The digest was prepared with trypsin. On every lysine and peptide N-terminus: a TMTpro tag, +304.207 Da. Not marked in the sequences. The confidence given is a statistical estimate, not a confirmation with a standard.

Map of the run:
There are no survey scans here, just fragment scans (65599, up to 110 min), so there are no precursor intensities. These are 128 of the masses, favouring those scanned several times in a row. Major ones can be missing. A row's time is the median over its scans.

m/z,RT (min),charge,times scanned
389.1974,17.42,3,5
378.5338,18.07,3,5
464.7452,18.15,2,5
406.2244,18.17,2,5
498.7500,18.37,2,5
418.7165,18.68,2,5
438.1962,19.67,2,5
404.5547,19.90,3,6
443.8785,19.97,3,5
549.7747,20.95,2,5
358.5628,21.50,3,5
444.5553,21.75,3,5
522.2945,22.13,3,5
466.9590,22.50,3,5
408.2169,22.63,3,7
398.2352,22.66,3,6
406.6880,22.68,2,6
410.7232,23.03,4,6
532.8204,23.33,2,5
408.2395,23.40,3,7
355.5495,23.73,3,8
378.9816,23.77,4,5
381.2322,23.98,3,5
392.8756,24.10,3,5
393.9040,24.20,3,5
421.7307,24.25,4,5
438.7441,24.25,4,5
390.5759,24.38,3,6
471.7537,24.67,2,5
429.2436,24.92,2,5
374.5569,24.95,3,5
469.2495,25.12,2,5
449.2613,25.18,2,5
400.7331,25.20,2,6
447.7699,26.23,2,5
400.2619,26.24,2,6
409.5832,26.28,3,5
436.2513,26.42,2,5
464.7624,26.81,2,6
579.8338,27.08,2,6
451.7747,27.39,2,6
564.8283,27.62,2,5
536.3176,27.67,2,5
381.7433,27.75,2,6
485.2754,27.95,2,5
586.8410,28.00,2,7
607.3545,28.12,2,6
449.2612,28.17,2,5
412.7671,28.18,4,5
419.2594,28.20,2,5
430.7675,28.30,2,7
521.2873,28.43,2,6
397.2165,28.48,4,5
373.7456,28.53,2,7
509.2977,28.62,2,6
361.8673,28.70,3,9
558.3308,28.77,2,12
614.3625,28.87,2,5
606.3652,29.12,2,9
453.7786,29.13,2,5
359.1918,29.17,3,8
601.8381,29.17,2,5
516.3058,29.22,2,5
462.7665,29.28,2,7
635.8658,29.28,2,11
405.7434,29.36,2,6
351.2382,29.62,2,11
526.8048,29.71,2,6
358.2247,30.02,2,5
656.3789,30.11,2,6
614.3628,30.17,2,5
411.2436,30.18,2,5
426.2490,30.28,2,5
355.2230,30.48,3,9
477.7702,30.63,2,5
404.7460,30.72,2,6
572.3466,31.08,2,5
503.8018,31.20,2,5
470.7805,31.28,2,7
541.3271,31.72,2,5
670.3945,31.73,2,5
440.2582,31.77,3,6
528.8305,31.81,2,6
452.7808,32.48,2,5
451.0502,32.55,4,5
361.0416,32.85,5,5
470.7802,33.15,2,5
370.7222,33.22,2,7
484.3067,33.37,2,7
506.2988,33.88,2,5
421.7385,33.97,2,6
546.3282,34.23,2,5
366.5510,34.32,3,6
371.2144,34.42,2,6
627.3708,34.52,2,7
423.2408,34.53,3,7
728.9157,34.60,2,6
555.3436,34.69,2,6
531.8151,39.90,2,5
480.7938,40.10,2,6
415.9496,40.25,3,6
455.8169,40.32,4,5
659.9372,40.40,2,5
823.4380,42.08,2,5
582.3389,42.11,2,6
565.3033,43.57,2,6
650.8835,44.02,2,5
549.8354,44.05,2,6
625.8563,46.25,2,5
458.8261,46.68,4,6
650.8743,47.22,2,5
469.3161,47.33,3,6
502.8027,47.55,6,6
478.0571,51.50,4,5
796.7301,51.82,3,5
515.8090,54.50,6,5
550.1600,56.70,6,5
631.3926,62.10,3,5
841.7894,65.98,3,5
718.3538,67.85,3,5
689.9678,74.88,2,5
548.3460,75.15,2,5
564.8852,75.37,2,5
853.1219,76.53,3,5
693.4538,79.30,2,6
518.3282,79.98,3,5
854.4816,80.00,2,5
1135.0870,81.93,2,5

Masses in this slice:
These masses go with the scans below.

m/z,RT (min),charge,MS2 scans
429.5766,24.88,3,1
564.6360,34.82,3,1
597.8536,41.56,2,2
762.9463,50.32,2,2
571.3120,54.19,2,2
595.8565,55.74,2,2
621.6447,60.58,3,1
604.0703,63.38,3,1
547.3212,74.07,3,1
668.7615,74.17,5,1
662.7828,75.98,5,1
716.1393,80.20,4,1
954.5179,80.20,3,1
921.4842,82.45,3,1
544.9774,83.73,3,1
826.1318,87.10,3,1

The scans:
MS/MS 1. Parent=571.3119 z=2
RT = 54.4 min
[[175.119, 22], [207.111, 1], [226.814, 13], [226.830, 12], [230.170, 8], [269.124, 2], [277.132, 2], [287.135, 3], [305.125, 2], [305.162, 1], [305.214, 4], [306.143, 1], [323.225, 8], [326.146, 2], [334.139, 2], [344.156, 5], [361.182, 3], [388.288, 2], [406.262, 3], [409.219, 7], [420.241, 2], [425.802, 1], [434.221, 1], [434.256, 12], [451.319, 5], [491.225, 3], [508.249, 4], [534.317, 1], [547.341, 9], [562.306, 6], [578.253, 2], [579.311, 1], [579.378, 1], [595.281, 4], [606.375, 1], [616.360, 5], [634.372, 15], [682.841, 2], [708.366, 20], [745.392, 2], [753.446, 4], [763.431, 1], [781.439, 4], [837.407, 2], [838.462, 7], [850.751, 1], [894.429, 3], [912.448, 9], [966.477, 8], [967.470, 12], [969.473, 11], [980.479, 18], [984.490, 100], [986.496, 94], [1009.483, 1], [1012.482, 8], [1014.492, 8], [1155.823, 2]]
What it could be: {"ELSFGER": 0.99}
Assigned peaks: {"175.12": "y1", "287.14": "y2-NH3", "305.21": "tag ion", "334.14": "internal FGE", "344.16": "y3-NH3", "361.18": "y3", "406.26": "a1", "434.26": "b1", "491.23": "y4-NH3", "508.25": "y4", "547.34": "b2", "562.31": "prec-H2O^2", "578.25": "y5-NH3", "595.28": "y5", "606.38": "a3", "616.36": "b3-H2O", "634.37": "b3", "708.37": "y6", "753.45": "a4", "763.43": "b4-H2O", "781.44": "b4", "838.46": "b5"}

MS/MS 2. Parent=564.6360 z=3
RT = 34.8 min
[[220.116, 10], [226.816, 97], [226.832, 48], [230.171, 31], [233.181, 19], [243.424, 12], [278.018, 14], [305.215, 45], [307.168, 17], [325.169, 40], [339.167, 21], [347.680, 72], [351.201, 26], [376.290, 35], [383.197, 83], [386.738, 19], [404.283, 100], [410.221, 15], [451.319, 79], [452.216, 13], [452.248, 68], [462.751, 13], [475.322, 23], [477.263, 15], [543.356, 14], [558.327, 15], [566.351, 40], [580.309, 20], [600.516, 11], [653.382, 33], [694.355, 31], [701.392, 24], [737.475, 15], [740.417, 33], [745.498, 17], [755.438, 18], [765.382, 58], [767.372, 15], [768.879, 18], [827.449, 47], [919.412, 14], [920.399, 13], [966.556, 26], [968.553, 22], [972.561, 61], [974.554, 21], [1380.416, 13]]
What it could be: {"M[+15.9949]QNAVSSSDK picked at isotope +1": 0.99}
Assigned peaks: {"305.22": "tag ion", "451.32": "y1", "452.25": "b1", "566.35": "y2", "580.31": "b2", "653.38": "y3", "694.36": "b3", "701.39": "b4-CH4SO", "740.42": "y4", "765.38": "b4", "827.45": "y5"}

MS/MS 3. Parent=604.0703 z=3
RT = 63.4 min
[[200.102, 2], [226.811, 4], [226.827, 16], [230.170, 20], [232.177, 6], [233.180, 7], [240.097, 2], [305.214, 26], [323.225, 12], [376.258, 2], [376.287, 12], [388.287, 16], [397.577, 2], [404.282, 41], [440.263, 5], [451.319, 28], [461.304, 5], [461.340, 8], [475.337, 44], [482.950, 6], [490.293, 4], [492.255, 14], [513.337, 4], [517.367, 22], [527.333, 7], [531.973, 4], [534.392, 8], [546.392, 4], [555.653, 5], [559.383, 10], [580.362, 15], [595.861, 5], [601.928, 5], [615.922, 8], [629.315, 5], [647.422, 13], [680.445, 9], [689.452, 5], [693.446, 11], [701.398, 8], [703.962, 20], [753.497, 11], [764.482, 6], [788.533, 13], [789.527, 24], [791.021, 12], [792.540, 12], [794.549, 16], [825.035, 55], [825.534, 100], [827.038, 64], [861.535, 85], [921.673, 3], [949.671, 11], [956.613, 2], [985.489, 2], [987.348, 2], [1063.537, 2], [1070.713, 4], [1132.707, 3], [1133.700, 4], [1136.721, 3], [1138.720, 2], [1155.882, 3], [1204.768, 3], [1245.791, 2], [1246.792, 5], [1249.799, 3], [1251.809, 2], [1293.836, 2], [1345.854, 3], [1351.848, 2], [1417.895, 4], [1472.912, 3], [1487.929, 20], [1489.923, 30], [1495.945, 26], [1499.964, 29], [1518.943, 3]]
What it could be: {"VLKPALEK": 0.99}
Assigned peaks: {"305.21": "tag ion", "376.29": "a1", "404.28": "b1", "451.32": "y1", "475.34": "b3^2", "517.37": "b2", "559.38": "b5^2", "580.36": "y2", "615.92": "b6^2", "647.42": "y6^2", "680.45": "b7^2", "693.45": "y3", "703.96": "y7^2", "764.48": "y4", "861.54": "y5", "921.67": "a3", "949.67": "b3", "1293.84": "y6"}

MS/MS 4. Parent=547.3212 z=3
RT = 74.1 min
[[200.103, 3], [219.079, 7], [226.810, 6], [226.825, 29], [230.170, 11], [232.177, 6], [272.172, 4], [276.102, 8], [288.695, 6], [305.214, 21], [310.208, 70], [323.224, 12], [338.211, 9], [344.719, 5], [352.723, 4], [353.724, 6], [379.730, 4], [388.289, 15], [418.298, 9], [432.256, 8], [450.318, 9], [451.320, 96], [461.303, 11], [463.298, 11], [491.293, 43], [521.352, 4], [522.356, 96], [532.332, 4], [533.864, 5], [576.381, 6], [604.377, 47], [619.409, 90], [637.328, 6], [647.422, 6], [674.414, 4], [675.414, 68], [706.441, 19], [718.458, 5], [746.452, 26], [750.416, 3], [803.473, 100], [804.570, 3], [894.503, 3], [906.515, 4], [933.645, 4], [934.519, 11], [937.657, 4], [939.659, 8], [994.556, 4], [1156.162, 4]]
What it could be: {"WLAAGMSPAK": 0.99}
Assigned peaks: {"200.10": "internal AAG", "219.08": "internal MS", "276.10": "internal GMS", "305.21": "tag ion", "310.21": "y3^2", "344.72": "y4-H2O^2", "353.72": "y4^2", "451.32": "y1", "463.30": "a1", "491.29": "b1", "522.36": "y2", "576.38": "a2", "604.38": "b2", "619.41": "y3", "647.42": "a3", "675.41": "b3", "706.44": "y4", "718.46": "a4", "746.45": "b4", "803.47": "b5", "894.50": "y6", "906.52": "a6", "934.52": "b6"}

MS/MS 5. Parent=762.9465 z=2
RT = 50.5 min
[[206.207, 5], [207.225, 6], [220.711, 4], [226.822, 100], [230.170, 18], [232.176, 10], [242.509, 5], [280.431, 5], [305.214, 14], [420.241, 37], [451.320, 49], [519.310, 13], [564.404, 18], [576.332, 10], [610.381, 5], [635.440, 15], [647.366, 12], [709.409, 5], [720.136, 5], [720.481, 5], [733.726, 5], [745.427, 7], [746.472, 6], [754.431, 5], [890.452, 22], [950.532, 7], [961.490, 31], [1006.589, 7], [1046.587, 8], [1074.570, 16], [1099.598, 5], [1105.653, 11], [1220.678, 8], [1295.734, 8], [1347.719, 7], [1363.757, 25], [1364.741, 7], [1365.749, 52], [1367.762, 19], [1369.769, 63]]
What it could be: {"DVGADQALK": 0.99}
Assigned peaks: {"305.21": "tag ion", "420.24": "b1", "451.32": "y1", "519.31": "b2", "564.40": "y2", "576.33": "b3", "635.44": "y3", "647.37": "b4", "746.47": "y4-NH3", "754.43": "prec-NH3^2", "890.45": "b6", "961.49": "b7", "1006.59": "y7", "1074.57": "b8", "1105.65": "y8"}

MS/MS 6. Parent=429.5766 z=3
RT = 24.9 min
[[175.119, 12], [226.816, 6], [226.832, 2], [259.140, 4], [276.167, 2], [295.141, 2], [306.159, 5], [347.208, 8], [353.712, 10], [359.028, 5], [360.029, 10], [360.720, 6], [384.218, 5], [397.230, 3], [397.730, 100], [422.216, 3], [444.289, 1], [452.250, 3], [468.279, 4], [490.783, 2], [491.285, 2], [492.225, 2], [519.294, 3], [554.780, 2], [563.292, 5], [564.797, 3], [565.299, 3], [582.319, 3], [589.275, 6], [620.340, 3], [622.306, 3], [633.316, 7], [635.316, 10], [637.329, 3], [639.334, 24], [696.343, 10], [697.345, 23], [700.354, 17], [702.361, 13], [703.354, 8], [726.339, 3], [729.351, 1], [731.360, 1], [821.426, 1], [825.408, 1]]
What it could be: {"RVHPGEMR picked at isotope +1": 0.90}
Assigned peaks: {"175.12": "y1", "295.14": "y5^2", "306.16": "y2", "490.78": "b6^2", "491.29": "b6^2 isotope", "492.23": "y4", "589.28": "y5", "726.34": "y6", "825.41": "y7"}

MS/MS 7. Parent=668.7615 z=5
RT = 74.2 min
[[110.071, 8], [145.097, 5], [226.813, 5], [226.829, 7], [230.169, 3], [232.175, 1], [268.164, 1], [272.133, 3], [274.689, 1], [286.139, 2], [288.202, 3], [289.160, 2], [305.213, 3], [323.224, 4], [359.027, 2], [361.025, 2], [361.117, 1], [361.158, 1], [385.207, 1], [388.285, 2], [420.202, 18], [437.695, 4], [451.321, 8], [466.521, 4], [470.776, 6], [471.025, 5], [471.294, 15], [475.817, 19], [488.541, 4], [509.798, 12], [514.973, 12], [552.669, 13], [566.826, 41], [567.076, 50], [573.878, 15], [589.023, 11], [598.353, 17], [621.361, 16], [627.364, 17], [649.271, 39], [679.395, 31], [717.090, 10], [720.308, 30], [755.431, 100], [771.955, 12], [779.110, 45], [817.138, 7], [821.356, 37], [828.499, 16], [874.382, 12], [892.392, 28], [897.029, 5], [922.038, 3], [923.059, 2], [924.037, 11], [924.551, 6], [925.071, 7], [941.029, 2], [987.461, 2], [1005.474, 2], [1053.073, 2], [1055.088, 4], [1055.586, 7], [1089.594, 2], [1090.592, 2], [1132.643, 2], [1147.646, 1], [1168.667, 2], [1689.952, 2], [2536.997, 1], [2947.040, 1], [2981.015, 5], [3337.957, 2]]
What it could be: {"NVKPVHQMLHSVGLDALATANDMNR": 0.98}
Assigned peaks: {"110.07": "Imm-H", "272.13": "y2-NH3", "286.14": "internal GLD", "289.16": "y2", "305.21": "tag ion", "361.12": "internal NDM", "385.21": "internal VGLD", "420.20": "y3", "437.70": "y8-H2O^2", "471.29": "b7^3", "475.82": "b3^2", "514.97": "b8^3", "552.67": "b9^3", "573.88": "b5^2", "598.35": "b10^3", "627.36": "b11^3", "649.27": "y5", "679.40": "b13^3", "717.09": "b14^3", "720.31": "y6", "755.43": "b15^3", "771.96": "b8^2", "779.11": "b16^3", "821.36": "y7", "828.50": "b9^2", "874.38": "y8-H2O", "892.39": "y8", "897.03": "b10^2", "987.46": "y9-H2O", "1005.47": "y9", "1132.64": "b15^2"}

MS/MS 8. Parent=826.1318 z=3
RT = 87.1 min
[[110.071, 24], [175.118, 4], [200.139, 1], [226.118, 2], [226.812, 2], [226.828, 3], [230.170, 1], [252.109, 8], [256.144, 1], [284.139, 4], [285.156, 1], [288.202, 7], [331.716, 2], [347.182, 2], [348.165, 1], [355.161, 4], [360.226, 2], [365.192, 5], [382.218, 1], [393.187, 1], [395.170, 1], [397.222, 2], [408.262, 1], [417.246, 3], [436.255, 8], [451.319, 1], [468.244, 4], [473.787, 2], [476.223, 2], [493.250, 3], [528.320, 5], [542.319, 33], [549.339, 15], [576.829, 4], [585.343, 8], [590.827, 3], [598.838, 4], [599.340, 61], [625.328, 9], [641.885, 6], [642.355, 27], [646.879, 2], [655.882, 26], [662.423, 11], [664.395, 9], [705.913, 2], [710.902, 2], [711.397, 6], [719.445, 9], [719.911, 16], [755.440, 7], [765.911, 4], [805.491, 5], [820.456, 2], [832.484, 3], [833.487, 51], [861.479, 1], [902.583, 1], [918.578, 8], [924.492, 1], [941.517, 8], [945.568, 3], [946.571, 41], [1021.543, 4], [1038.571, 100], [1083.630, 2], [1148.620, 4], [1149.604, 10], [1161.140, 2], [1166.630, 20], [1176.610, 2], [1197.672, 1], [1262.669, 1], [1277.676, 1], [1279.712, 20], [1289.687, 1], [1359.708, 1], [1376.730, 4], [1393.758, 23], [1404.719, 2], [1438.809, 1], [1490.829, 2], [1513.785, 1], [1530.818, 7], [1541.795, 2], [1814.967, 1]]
What it could be: {"MIIGNIHNLQPWLPQELR": 0.99}
Assigned peaks: {"110.07": "Imm-H", "175.12": "y1", "226.12": "internal QP", "252.11": "internal HN", "256.14": "internal PW-CO", "284.14": "internal PW", "285.16": "internal IGN", "288.20": "y2", "355.16": "internal PQE", "365.19": "internal NIH", "397.22": "internal PWL", "408.26": "a1", "417.25": "y3", "436.26": "b1", "468.24": "internal LPQE", "493.25": "internal HNLQ", "542.32": "b7^2", "549.34": "b2", "590.83": "b8-NH3^2", "599.34": "b8^2", "625.33": "y5-NH3", "642.36": "y5", "646.88": "b9-H2O^2", "655.88": "b9^2", "662.42": "b3", "710.90": "b10-H2O^2", "711.40": "b10-NH3^2", "719.45": "b4", "719.91": "b10^2", "755.44": "y6", "765.91": "y12^2", "805.49": "a5", "820.46": "prec-NH3^3", "833.49": "b5", "861.48": "b12^2", "918.58": "a6", "924.49": "y7-NH3", "941.52": "y7", "946.57": "b6", "1021.54": "y8-NH3", "1038.57": "y8", "1083.63": "b7", "1148.62": "y9-H2O", "1149.60": "y9-NH3", "1166.63": "y9", "1197.67": "b8", "1279.71": "y10", "1376.73": "y11-NH3", "1393.76": "y11", "1438.81": "b10", "1513.79": "y12-NH3", "1530.82": "y12", "1814.97": "y15"}

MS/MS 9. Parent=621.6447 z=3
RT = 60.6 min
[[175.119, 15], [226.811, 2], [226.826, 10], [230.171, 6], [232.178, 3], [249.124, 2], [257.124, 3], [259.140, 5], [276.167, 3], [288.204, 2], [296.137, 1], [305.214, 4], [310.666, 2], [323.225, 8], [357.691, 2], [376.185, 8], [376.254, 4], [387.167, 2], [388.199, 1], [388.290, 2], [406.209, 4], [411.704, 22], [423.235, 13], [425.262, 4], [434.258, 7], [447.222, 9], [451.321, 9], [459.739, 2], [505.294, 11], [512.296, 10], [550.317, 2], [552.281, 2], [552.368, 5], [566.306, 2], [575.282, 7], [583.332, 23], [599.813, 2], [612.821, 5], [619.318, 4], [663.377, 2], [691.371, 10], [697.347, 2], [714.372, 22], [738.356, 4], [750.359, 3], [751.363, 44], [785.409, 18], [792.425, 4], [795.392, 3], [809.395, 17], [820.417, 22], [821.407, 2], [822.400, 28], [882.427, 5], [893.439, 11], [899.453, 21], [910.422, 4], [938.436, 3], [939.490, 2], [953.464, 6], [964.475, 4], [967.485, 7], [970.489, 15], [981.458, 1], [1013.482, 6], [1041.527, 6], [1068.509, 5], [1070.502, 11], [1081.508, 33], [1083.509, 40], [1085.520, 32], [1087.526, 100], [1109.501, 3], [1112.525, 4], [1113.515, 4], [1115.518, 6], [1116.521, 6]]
What it could be: {"AEDMAAANAMASHLR": 0.99}
Assigned peaks: {"175.12": "y1", "257.12": "internal AAN", "288.20": "y2", "296.14": "internal ASH", "305.21": "tag ion", "357.69": "y6^2", "376.25": "b1", "425.26": "y3", "505.29": "b2", "512.30": "y4", "566.31": "y5-NH3", "583.33": "y5", "697.35": "y6-NH3", "714.37": "y6", "751.36": "b4", "785.41": "y7", "822.40": "b5", "882.43": "y8-NH3", "893.44": "b6", "899.45": "y8", "953.46": "y9-NH3", "964.48": "b7", "970.49": "y9", "1041.53": "y10"}

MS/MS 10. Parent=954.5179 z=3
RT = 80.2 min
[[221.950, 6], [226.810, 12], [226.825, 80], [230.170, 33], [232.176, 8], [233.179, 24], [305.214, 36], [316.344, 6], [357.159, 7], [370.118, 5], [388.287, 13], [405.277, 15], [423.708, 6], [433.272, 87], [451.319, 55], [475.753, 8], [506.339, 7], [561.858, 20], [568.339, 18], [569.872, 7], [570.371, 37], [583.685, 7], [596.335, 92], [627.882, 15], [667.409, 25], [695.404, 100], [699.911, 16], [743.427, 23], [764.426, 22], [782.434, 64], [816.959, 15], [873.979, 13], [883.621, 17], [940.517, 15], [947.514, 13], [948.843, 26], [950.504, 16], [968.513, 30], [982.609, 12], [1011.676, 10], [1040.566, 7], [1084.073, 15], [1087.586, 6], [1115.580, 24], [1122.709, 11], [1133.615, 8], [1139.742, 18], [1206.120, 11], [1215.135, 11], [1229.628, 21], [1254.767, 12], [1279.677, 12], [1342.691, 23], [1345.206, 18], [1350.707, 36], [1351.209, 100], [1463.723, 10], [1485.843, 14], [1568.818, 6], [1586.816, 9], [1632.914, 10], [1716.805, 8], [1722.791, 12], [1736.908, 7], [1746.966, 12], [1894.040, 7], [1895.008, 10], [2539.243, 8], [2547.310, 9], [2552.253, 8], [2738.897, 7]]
What it could be: {"QYVSWFNFSGSDQQKK": 0.99}
Assigned peaks: {"305.21": "tag ion", "405.28": "a1", "433.27": "b1", "451.32": "y1", "506.34": "y3^2", "561.86": "y4-NH3^2", "568.34": "a2", "570.37": "y4^2", "596.34": "b2", "627.88": "y5^2", "667.41": "a3", "695.40": "b3", "699.91": "y7^2", "743.43": "y8^2", "764.43": "b4-H2O", "782.43": "b4", "816.96": "y9^2", "873.98": "y10^2", "883.62": "y2", "940.52": "a5", "947.51": "y11^2", "948.84": "prec-NH3^3", "950.50": "b5-H2O", "968.51": "b5", "1011.68": "y3", "1040.57": "y12^2", "1084.07": "y13^2", "1087.59": "a6", "1115.58": "b6", "1122.71": "y4-NH3", "1133.62": "y14^2", "1139.74": "y4", "1206.12": "b15^2", "1215.14": "y15^2", "1229.63": "b7", "1254.77": "y5", "1463.72": "b9", "1485.84": "y8", "1632.91": "y9", "1722.79": "b12", "1746.97": "y10", "1894.04": "y11"}

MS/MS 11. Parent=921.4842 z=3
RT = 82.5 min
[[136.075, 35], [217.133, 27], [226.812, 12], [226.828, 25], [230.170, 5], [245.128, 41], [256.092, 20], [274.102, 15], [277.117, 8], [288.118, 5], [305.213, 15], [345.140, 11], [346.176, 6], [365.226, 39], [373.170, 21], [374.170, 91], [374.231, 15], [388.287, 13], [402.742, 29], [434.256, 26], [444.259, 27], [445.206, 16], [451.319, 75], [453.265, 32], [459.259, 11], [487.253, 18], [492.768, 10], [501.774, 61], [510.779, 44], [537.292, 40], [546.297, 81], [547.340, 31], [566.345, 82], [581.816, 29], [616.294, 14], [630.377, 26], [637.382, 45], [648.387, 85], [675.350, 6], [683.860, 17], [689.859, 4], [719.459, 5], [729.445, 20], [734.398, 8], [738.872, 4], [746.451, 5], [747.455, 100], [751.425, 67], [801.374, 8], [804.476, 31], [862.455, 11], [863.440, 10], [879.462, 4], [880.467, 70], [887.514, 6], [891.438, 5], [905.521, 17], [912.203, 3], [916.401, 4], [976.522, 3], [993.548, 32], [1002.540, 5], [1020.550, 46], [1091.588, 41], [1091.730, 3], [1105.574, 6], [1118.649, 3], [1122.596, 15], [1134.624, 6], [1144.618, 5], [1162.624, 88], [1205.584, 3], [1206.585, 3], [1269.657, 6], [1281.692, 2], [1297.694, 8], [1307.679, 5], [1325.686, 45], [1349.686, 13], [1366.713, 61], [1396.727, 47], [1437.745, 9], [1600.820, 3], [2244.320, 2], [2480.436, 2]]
What it could be: {"ELTVGTDAAYAPFEIENADK": 0.99}
Assigned peaks: {"136.08": "Imm-Y", "217.13": "internal PF-CO", "245.13": "internal PF", "256.09": "internal GTD-H2O", "274.10": "internal GTD", "277.12": "internal FE", "288.12": "internal TDA", "305.21": "tag ion", "345.14": "internal GTDA", "373.17": "internal VGTD", "374.17": "internal PFE", "434.26": "b1", "445.21": "internal APFE", "451.32": "y1", "487.25": "internal PFEI", "547.34": "b2", "566.35": "y2", "616.29": "internal PFEIE", "630.38": "b3-H2O", "637.38": "y3", "648.39": "b3", "675.35": "y9-NH3^2", "683.86": "y9^2", "719.46": "a4", "729.45": "b4-H2O", "734.40": "y4-NH3", "747.46": "b4", "751.43": "y4", "804.48": "b5", "862.46": "y5-H2O", "863.44": "y5-NH3", "880.47": "y5", "887.51": "b6-H2O", "905.52": "b6", "976.52": "y6-NH3", "993.55": "y6", "1002.54": "b7-H2O", "1020.55": "b7", "1091.59": "b8", "1105.57": "y7-NH3", "1122.60": "y7", "1134.62": "a9", "1144.62": "b9-H2O", "1162.62": "b9", "1269.66": "y8", "1297.69": "a10", "1307.68": "b10-H2O", "1325.69": "b10", "1349.69": "y9-NH3", "1366.71": "y9", "1396.73": "b11", "1437.75": "y10", "1600.82": "y11"}

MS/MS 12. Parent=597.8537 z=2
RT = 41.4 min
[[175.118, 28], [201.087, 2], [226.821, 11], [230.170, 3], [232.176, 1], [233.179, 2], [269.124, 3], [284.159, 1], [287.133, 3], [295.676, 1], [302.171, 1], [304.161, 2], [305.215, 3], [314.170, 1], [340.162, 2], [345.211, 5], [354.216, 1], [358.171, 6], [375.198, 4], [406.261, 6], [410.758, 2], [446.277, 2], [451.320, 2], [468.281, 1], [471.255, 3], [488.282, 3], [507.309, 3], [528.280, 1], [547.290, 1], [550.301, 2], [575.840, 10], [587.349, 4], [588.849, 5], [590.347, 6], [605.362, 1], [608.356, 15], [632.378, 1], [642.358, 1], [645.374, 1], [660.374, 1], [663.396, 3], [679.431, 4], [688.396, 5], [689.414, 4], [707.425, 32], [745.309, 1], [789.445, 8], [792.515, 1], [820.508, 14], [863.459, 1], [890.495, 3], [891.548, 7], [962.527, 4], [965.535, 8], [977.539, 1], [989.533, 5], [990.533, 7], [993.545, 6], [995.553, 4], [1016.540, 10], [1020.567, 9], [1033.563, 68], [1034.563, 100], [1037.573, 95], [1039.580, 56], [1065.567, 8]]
What it could be: {"TTTVIAER": 0.99}
Assigned peaks: {"175.12": "y1", "284.16": "internal TTV-H2O", "287.13": "y2-NH3", "302.17": "internal TTV", "304.16": "y2", "305.22": "tag ion", "314.17": "internal IAE", "358.17": "y3-NH3", "375.20": "y3", "406.26": "b1", "471.26": "y4-NH3", "488.28": "y4", "507.31": "b2", "587.35": "y5", "588.85": "prec-H2O^2", "590.35": "b3-H2O", "608.36": "b3", "679.43": "a4", "688.40": "y6", "689.41": "b4-H2O", "707.43": "b4", "789.45": "y7", "792.52": "a5", "820.51": "b5", "891.55": "b6"}

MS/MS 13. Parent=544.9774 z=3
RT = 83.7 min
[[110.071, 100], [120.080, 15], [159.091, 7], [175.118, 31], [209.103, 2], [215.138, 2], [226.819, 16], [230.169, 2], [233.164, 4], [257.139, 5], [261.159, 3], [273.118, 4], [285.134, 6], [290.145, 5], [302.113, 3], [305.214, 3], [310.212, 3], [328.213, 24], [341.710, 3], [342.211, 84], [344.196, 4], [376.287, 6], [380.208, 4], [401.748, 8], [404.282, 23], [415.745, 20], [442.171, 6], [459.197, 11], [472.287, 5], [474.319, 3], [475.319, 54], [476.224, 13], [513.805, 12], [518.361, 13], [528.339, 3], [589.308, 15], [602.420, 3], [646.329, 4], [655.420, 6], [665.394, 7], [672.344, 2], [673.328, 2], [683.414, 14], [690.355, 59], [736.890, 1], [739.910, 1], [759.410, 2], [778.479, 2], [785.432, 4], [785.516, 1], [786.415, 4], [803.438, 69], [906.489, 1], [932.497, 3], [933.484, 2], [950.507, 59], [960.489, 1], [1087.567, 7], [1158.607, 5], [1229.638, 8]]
What it could be: {"VAAHFLTLWDR": 0.99}
Assigned peaks: {"110.07": "Imm-H", "120.08": "Imm-F", "159.09": "Imm-W", "175.12": "y1", "209.10": "internal AH", "215.14": "internal LT", "233.16": "internal FL-CO", "257.14": "internal HF-CO", "261.16": "internal FL", "273.12": "y2-NH3", "285.13": "internal HF", "290.15": "y2", "302.11": "internal WD", "305.21": "tag ion", "342.21": "b4^2", "376.29": "a1", "404.28": "b1", "415.75": "b5^2", "459.20": "y3-NH3", "472.29": "b6^2", "475.32": "b2", "476.22": "y3", "513.81": "b7-H2O^2", "518.36": "a3", "589.31": "y4", "655.42": "a4", "672.34": "y5-H2O", "673.33": "y5-NH3", "683.41": "b4", "690.36": "y5", "785.43": "y6-H2O", "786.42": "y6-NH3", "803.44": "y6", "932.50": "y7-H2O", "933.48": "y7-NH3", "950.51": "y7", "1087.57": "y8", "1158.61": "y9", "1229.64": "y10"}

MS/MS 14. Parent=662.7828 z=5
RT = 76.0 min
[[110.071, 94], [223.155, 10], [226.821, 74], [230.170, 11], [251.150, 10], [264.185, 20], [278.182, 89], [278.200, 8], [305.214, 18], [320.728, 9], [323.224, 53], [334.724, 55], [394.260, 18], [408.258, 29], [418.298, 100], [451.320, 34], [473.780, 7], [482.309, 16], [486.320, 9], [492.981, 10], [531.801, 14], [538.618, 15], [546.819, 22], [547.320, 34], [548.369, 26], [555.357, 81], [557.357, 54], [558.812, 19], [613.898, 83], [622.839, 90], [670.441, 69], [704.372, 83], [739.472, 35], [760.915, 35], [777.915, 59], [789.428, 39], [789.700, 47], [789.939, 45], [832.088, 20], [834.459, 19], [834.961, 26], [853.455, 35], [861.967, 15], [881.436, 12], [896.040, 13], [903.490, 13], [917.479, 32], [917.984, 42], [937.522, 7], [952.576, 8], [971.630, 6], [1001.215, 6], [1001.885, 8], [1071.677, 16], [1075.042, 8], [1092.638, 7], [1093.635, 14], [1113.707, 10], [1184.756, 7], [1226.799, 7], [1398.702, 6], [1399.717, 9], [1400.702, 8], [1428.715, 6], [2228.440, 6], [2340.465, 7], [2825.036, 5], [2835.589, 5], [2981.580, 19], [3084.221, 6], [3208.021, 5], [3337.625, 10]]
What it could be: {"MRPENLAQYIGQQHLLAAGKPLPR": 0.99}
Assigned peaks: {"110.07": "Imm-H", "305.21": "tag ion", "408.26": "a1", "482.31": "y4", "486.32": "y6^2", "492.98": "y11^3", "557.36": "y8^2", "558.81": "b7^2", "613.90": "y9^2", "622.84": "b8^2", "670.44": "y10^2", "704.37": "b9^2", "760.92": "b10^2", "789.43": "b11^2", "853.46": "b12^2", "917.48": "b13^2", "917.98": "b13^2 isotope", "971.63": "y6", "1113.71": "y8", "1226.80": "y9"}

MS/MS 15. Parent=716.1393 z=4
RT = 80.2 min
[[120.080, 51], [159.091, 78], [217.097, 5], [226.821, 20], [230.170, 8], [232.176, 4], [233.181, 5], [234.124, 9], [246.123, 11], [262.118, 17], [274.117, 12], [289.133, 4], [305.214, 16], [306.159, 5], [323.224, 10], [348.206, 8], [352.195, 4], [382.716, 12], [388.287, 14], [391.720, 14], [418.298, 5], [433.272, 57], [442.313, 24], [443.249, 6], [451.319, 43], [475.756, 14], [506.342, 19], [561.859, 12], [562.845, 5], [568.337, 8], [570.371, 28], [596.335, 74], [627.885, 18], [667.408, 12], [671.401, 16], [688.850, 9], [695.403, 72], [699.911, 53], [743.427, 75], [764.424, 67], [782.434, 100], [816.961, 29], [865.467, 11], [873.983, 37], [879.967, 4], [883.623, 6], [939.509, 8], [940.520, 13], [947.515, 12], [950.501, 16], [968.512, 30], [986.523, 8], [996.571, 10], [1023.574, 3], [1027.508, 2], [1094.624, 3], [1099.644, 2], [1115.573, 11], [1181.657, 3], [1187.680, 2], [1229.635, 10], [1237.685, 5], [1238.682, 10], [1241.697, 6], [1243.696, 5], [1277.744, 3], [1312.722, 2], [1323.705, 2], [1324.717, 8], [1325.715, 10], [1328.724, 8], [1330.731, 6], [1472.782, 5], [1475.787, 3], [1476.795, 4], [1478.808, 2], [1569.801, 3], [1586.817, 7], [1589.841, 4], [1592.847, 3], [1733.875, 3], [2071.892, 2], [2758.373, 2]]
The same neutral mass as scan 10, at another charge and at about the same time. Recurring here: scan 10's y3^2, y4^2, y5^2, y7^2, y8^2, y9^2, y10^2 and y11^2.
What it could be: {"QYVSWFNFSGSDQQKK": 0.99}
Assigned peaks: {"120.08": "Imm-F", "159.09": "Imm-W", "234.12": "internal FN-CO", "246.12": "internal SW-CO", "262.12": "internal FN", "274.12": "internal SW", "305.21": "tag ion", "433.27": "b1", "442.31": "y2^2", "451.32": "y1", "506.34": "y3^2", "561.86": "y4-NH3^2", "568.34": "a2", "570.37": "y4^2", "596.34": "b2", "627.89": "y5^2", "667.41": "a3", "671.40": "y6^2", "695.40": "b3", "699.91": "y7^2", "743.43": "y8^2", "764.42": "b4-H2O", "782.43": "b4", "816.96": "y9^2", "865.47": "y10-NH3^2", "873.98": "y10^2", "883.62": "y2", "940.52": "a5", "947.52": "y11^2", "950.50": "b5-H2O", "968.51": "b5", "1115.57": "b6", "1229.64": "b7"}

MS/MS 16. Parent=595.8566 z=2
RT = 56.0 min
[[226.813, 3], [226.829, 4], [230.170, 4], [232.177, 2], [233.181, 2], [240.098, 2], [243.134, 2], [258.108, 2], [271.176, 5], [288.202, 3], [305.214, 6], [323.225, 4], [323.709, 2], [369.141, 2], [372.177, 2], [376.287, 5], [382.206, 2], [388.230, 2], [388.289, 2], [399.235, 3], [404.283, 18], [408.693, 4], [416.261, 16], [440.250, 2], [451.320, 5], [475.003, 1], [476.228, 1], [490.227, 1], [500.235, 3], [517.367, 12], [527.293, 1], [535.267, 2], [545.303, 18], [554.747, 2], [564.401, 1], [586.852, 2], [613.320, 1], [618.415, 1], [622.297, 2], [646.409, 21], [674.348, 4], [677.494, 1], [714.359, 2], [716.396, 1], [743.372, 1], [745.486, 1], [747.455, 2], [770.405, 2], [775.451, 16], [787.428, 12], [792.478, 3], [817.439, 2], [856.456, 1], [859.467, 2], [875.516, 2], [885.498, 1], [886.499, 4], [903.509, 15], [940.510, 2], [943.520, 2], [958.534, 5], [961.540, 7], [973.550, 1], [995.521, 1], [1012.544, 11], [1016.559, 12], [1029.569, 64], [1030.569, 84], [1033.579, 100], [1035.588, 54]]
What it could be: {"VLEEQLR": 0.80}
Assigned peaks: {"271.18": "y2-NH3", "288.20": "y2", "305.21": "tag ion", "372.18": "internal LEE", "376.29": "a1", "399.24": "y3-NH3", "404.28": "b1", "416.26": "y3", "500.24": "internal LEEQ", "517.37": "b2", "527.29": "y4-H2O", "545.30": "y4", "586.85": "prec-H2O^2", "618.42": "a3", "646.41": "b3", "674.35": "y5", "747.46": "a4", "770.41": "y6-NH3", "775.45": "b4", "787.43": "y6", "875.52": "a5", "885.50": "b5-H2O", "903.51": "b5"}

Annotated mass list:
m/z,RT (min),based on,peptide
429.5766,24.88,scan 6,RVHPGEMR picked at isotope +1
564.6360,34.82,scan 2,M[+15.9949]QNAVSSSDK picked at isotope +1
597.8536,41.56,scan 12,TTTVIAER
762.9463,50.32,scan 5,DVGADQALK
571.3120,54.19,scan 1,ELSFGER
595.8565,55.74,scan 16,VLEEQLR (uncertain)
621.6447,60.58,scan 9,AEDMAAANAMASHLR
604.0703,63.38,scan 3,VLKPALEK
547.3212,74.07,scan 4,WLAAGMSPAK
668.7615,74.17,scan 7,NVKPVHQMLHSVGLDALATANDMNR
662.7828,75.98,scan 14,MRPENLAQYIGQQHLLAAGKPLPR
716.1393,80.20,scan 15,QYVSWFNFSGSDQQKK
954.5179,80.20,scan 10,QYVSWFNFSGSDQQKK
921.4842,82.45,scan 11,ELTVGTDAAYAPFEIENADK
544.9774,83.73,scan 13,VAAHFLTLWDR
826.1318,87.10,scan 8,MIIGNIHNLQPWLPQELR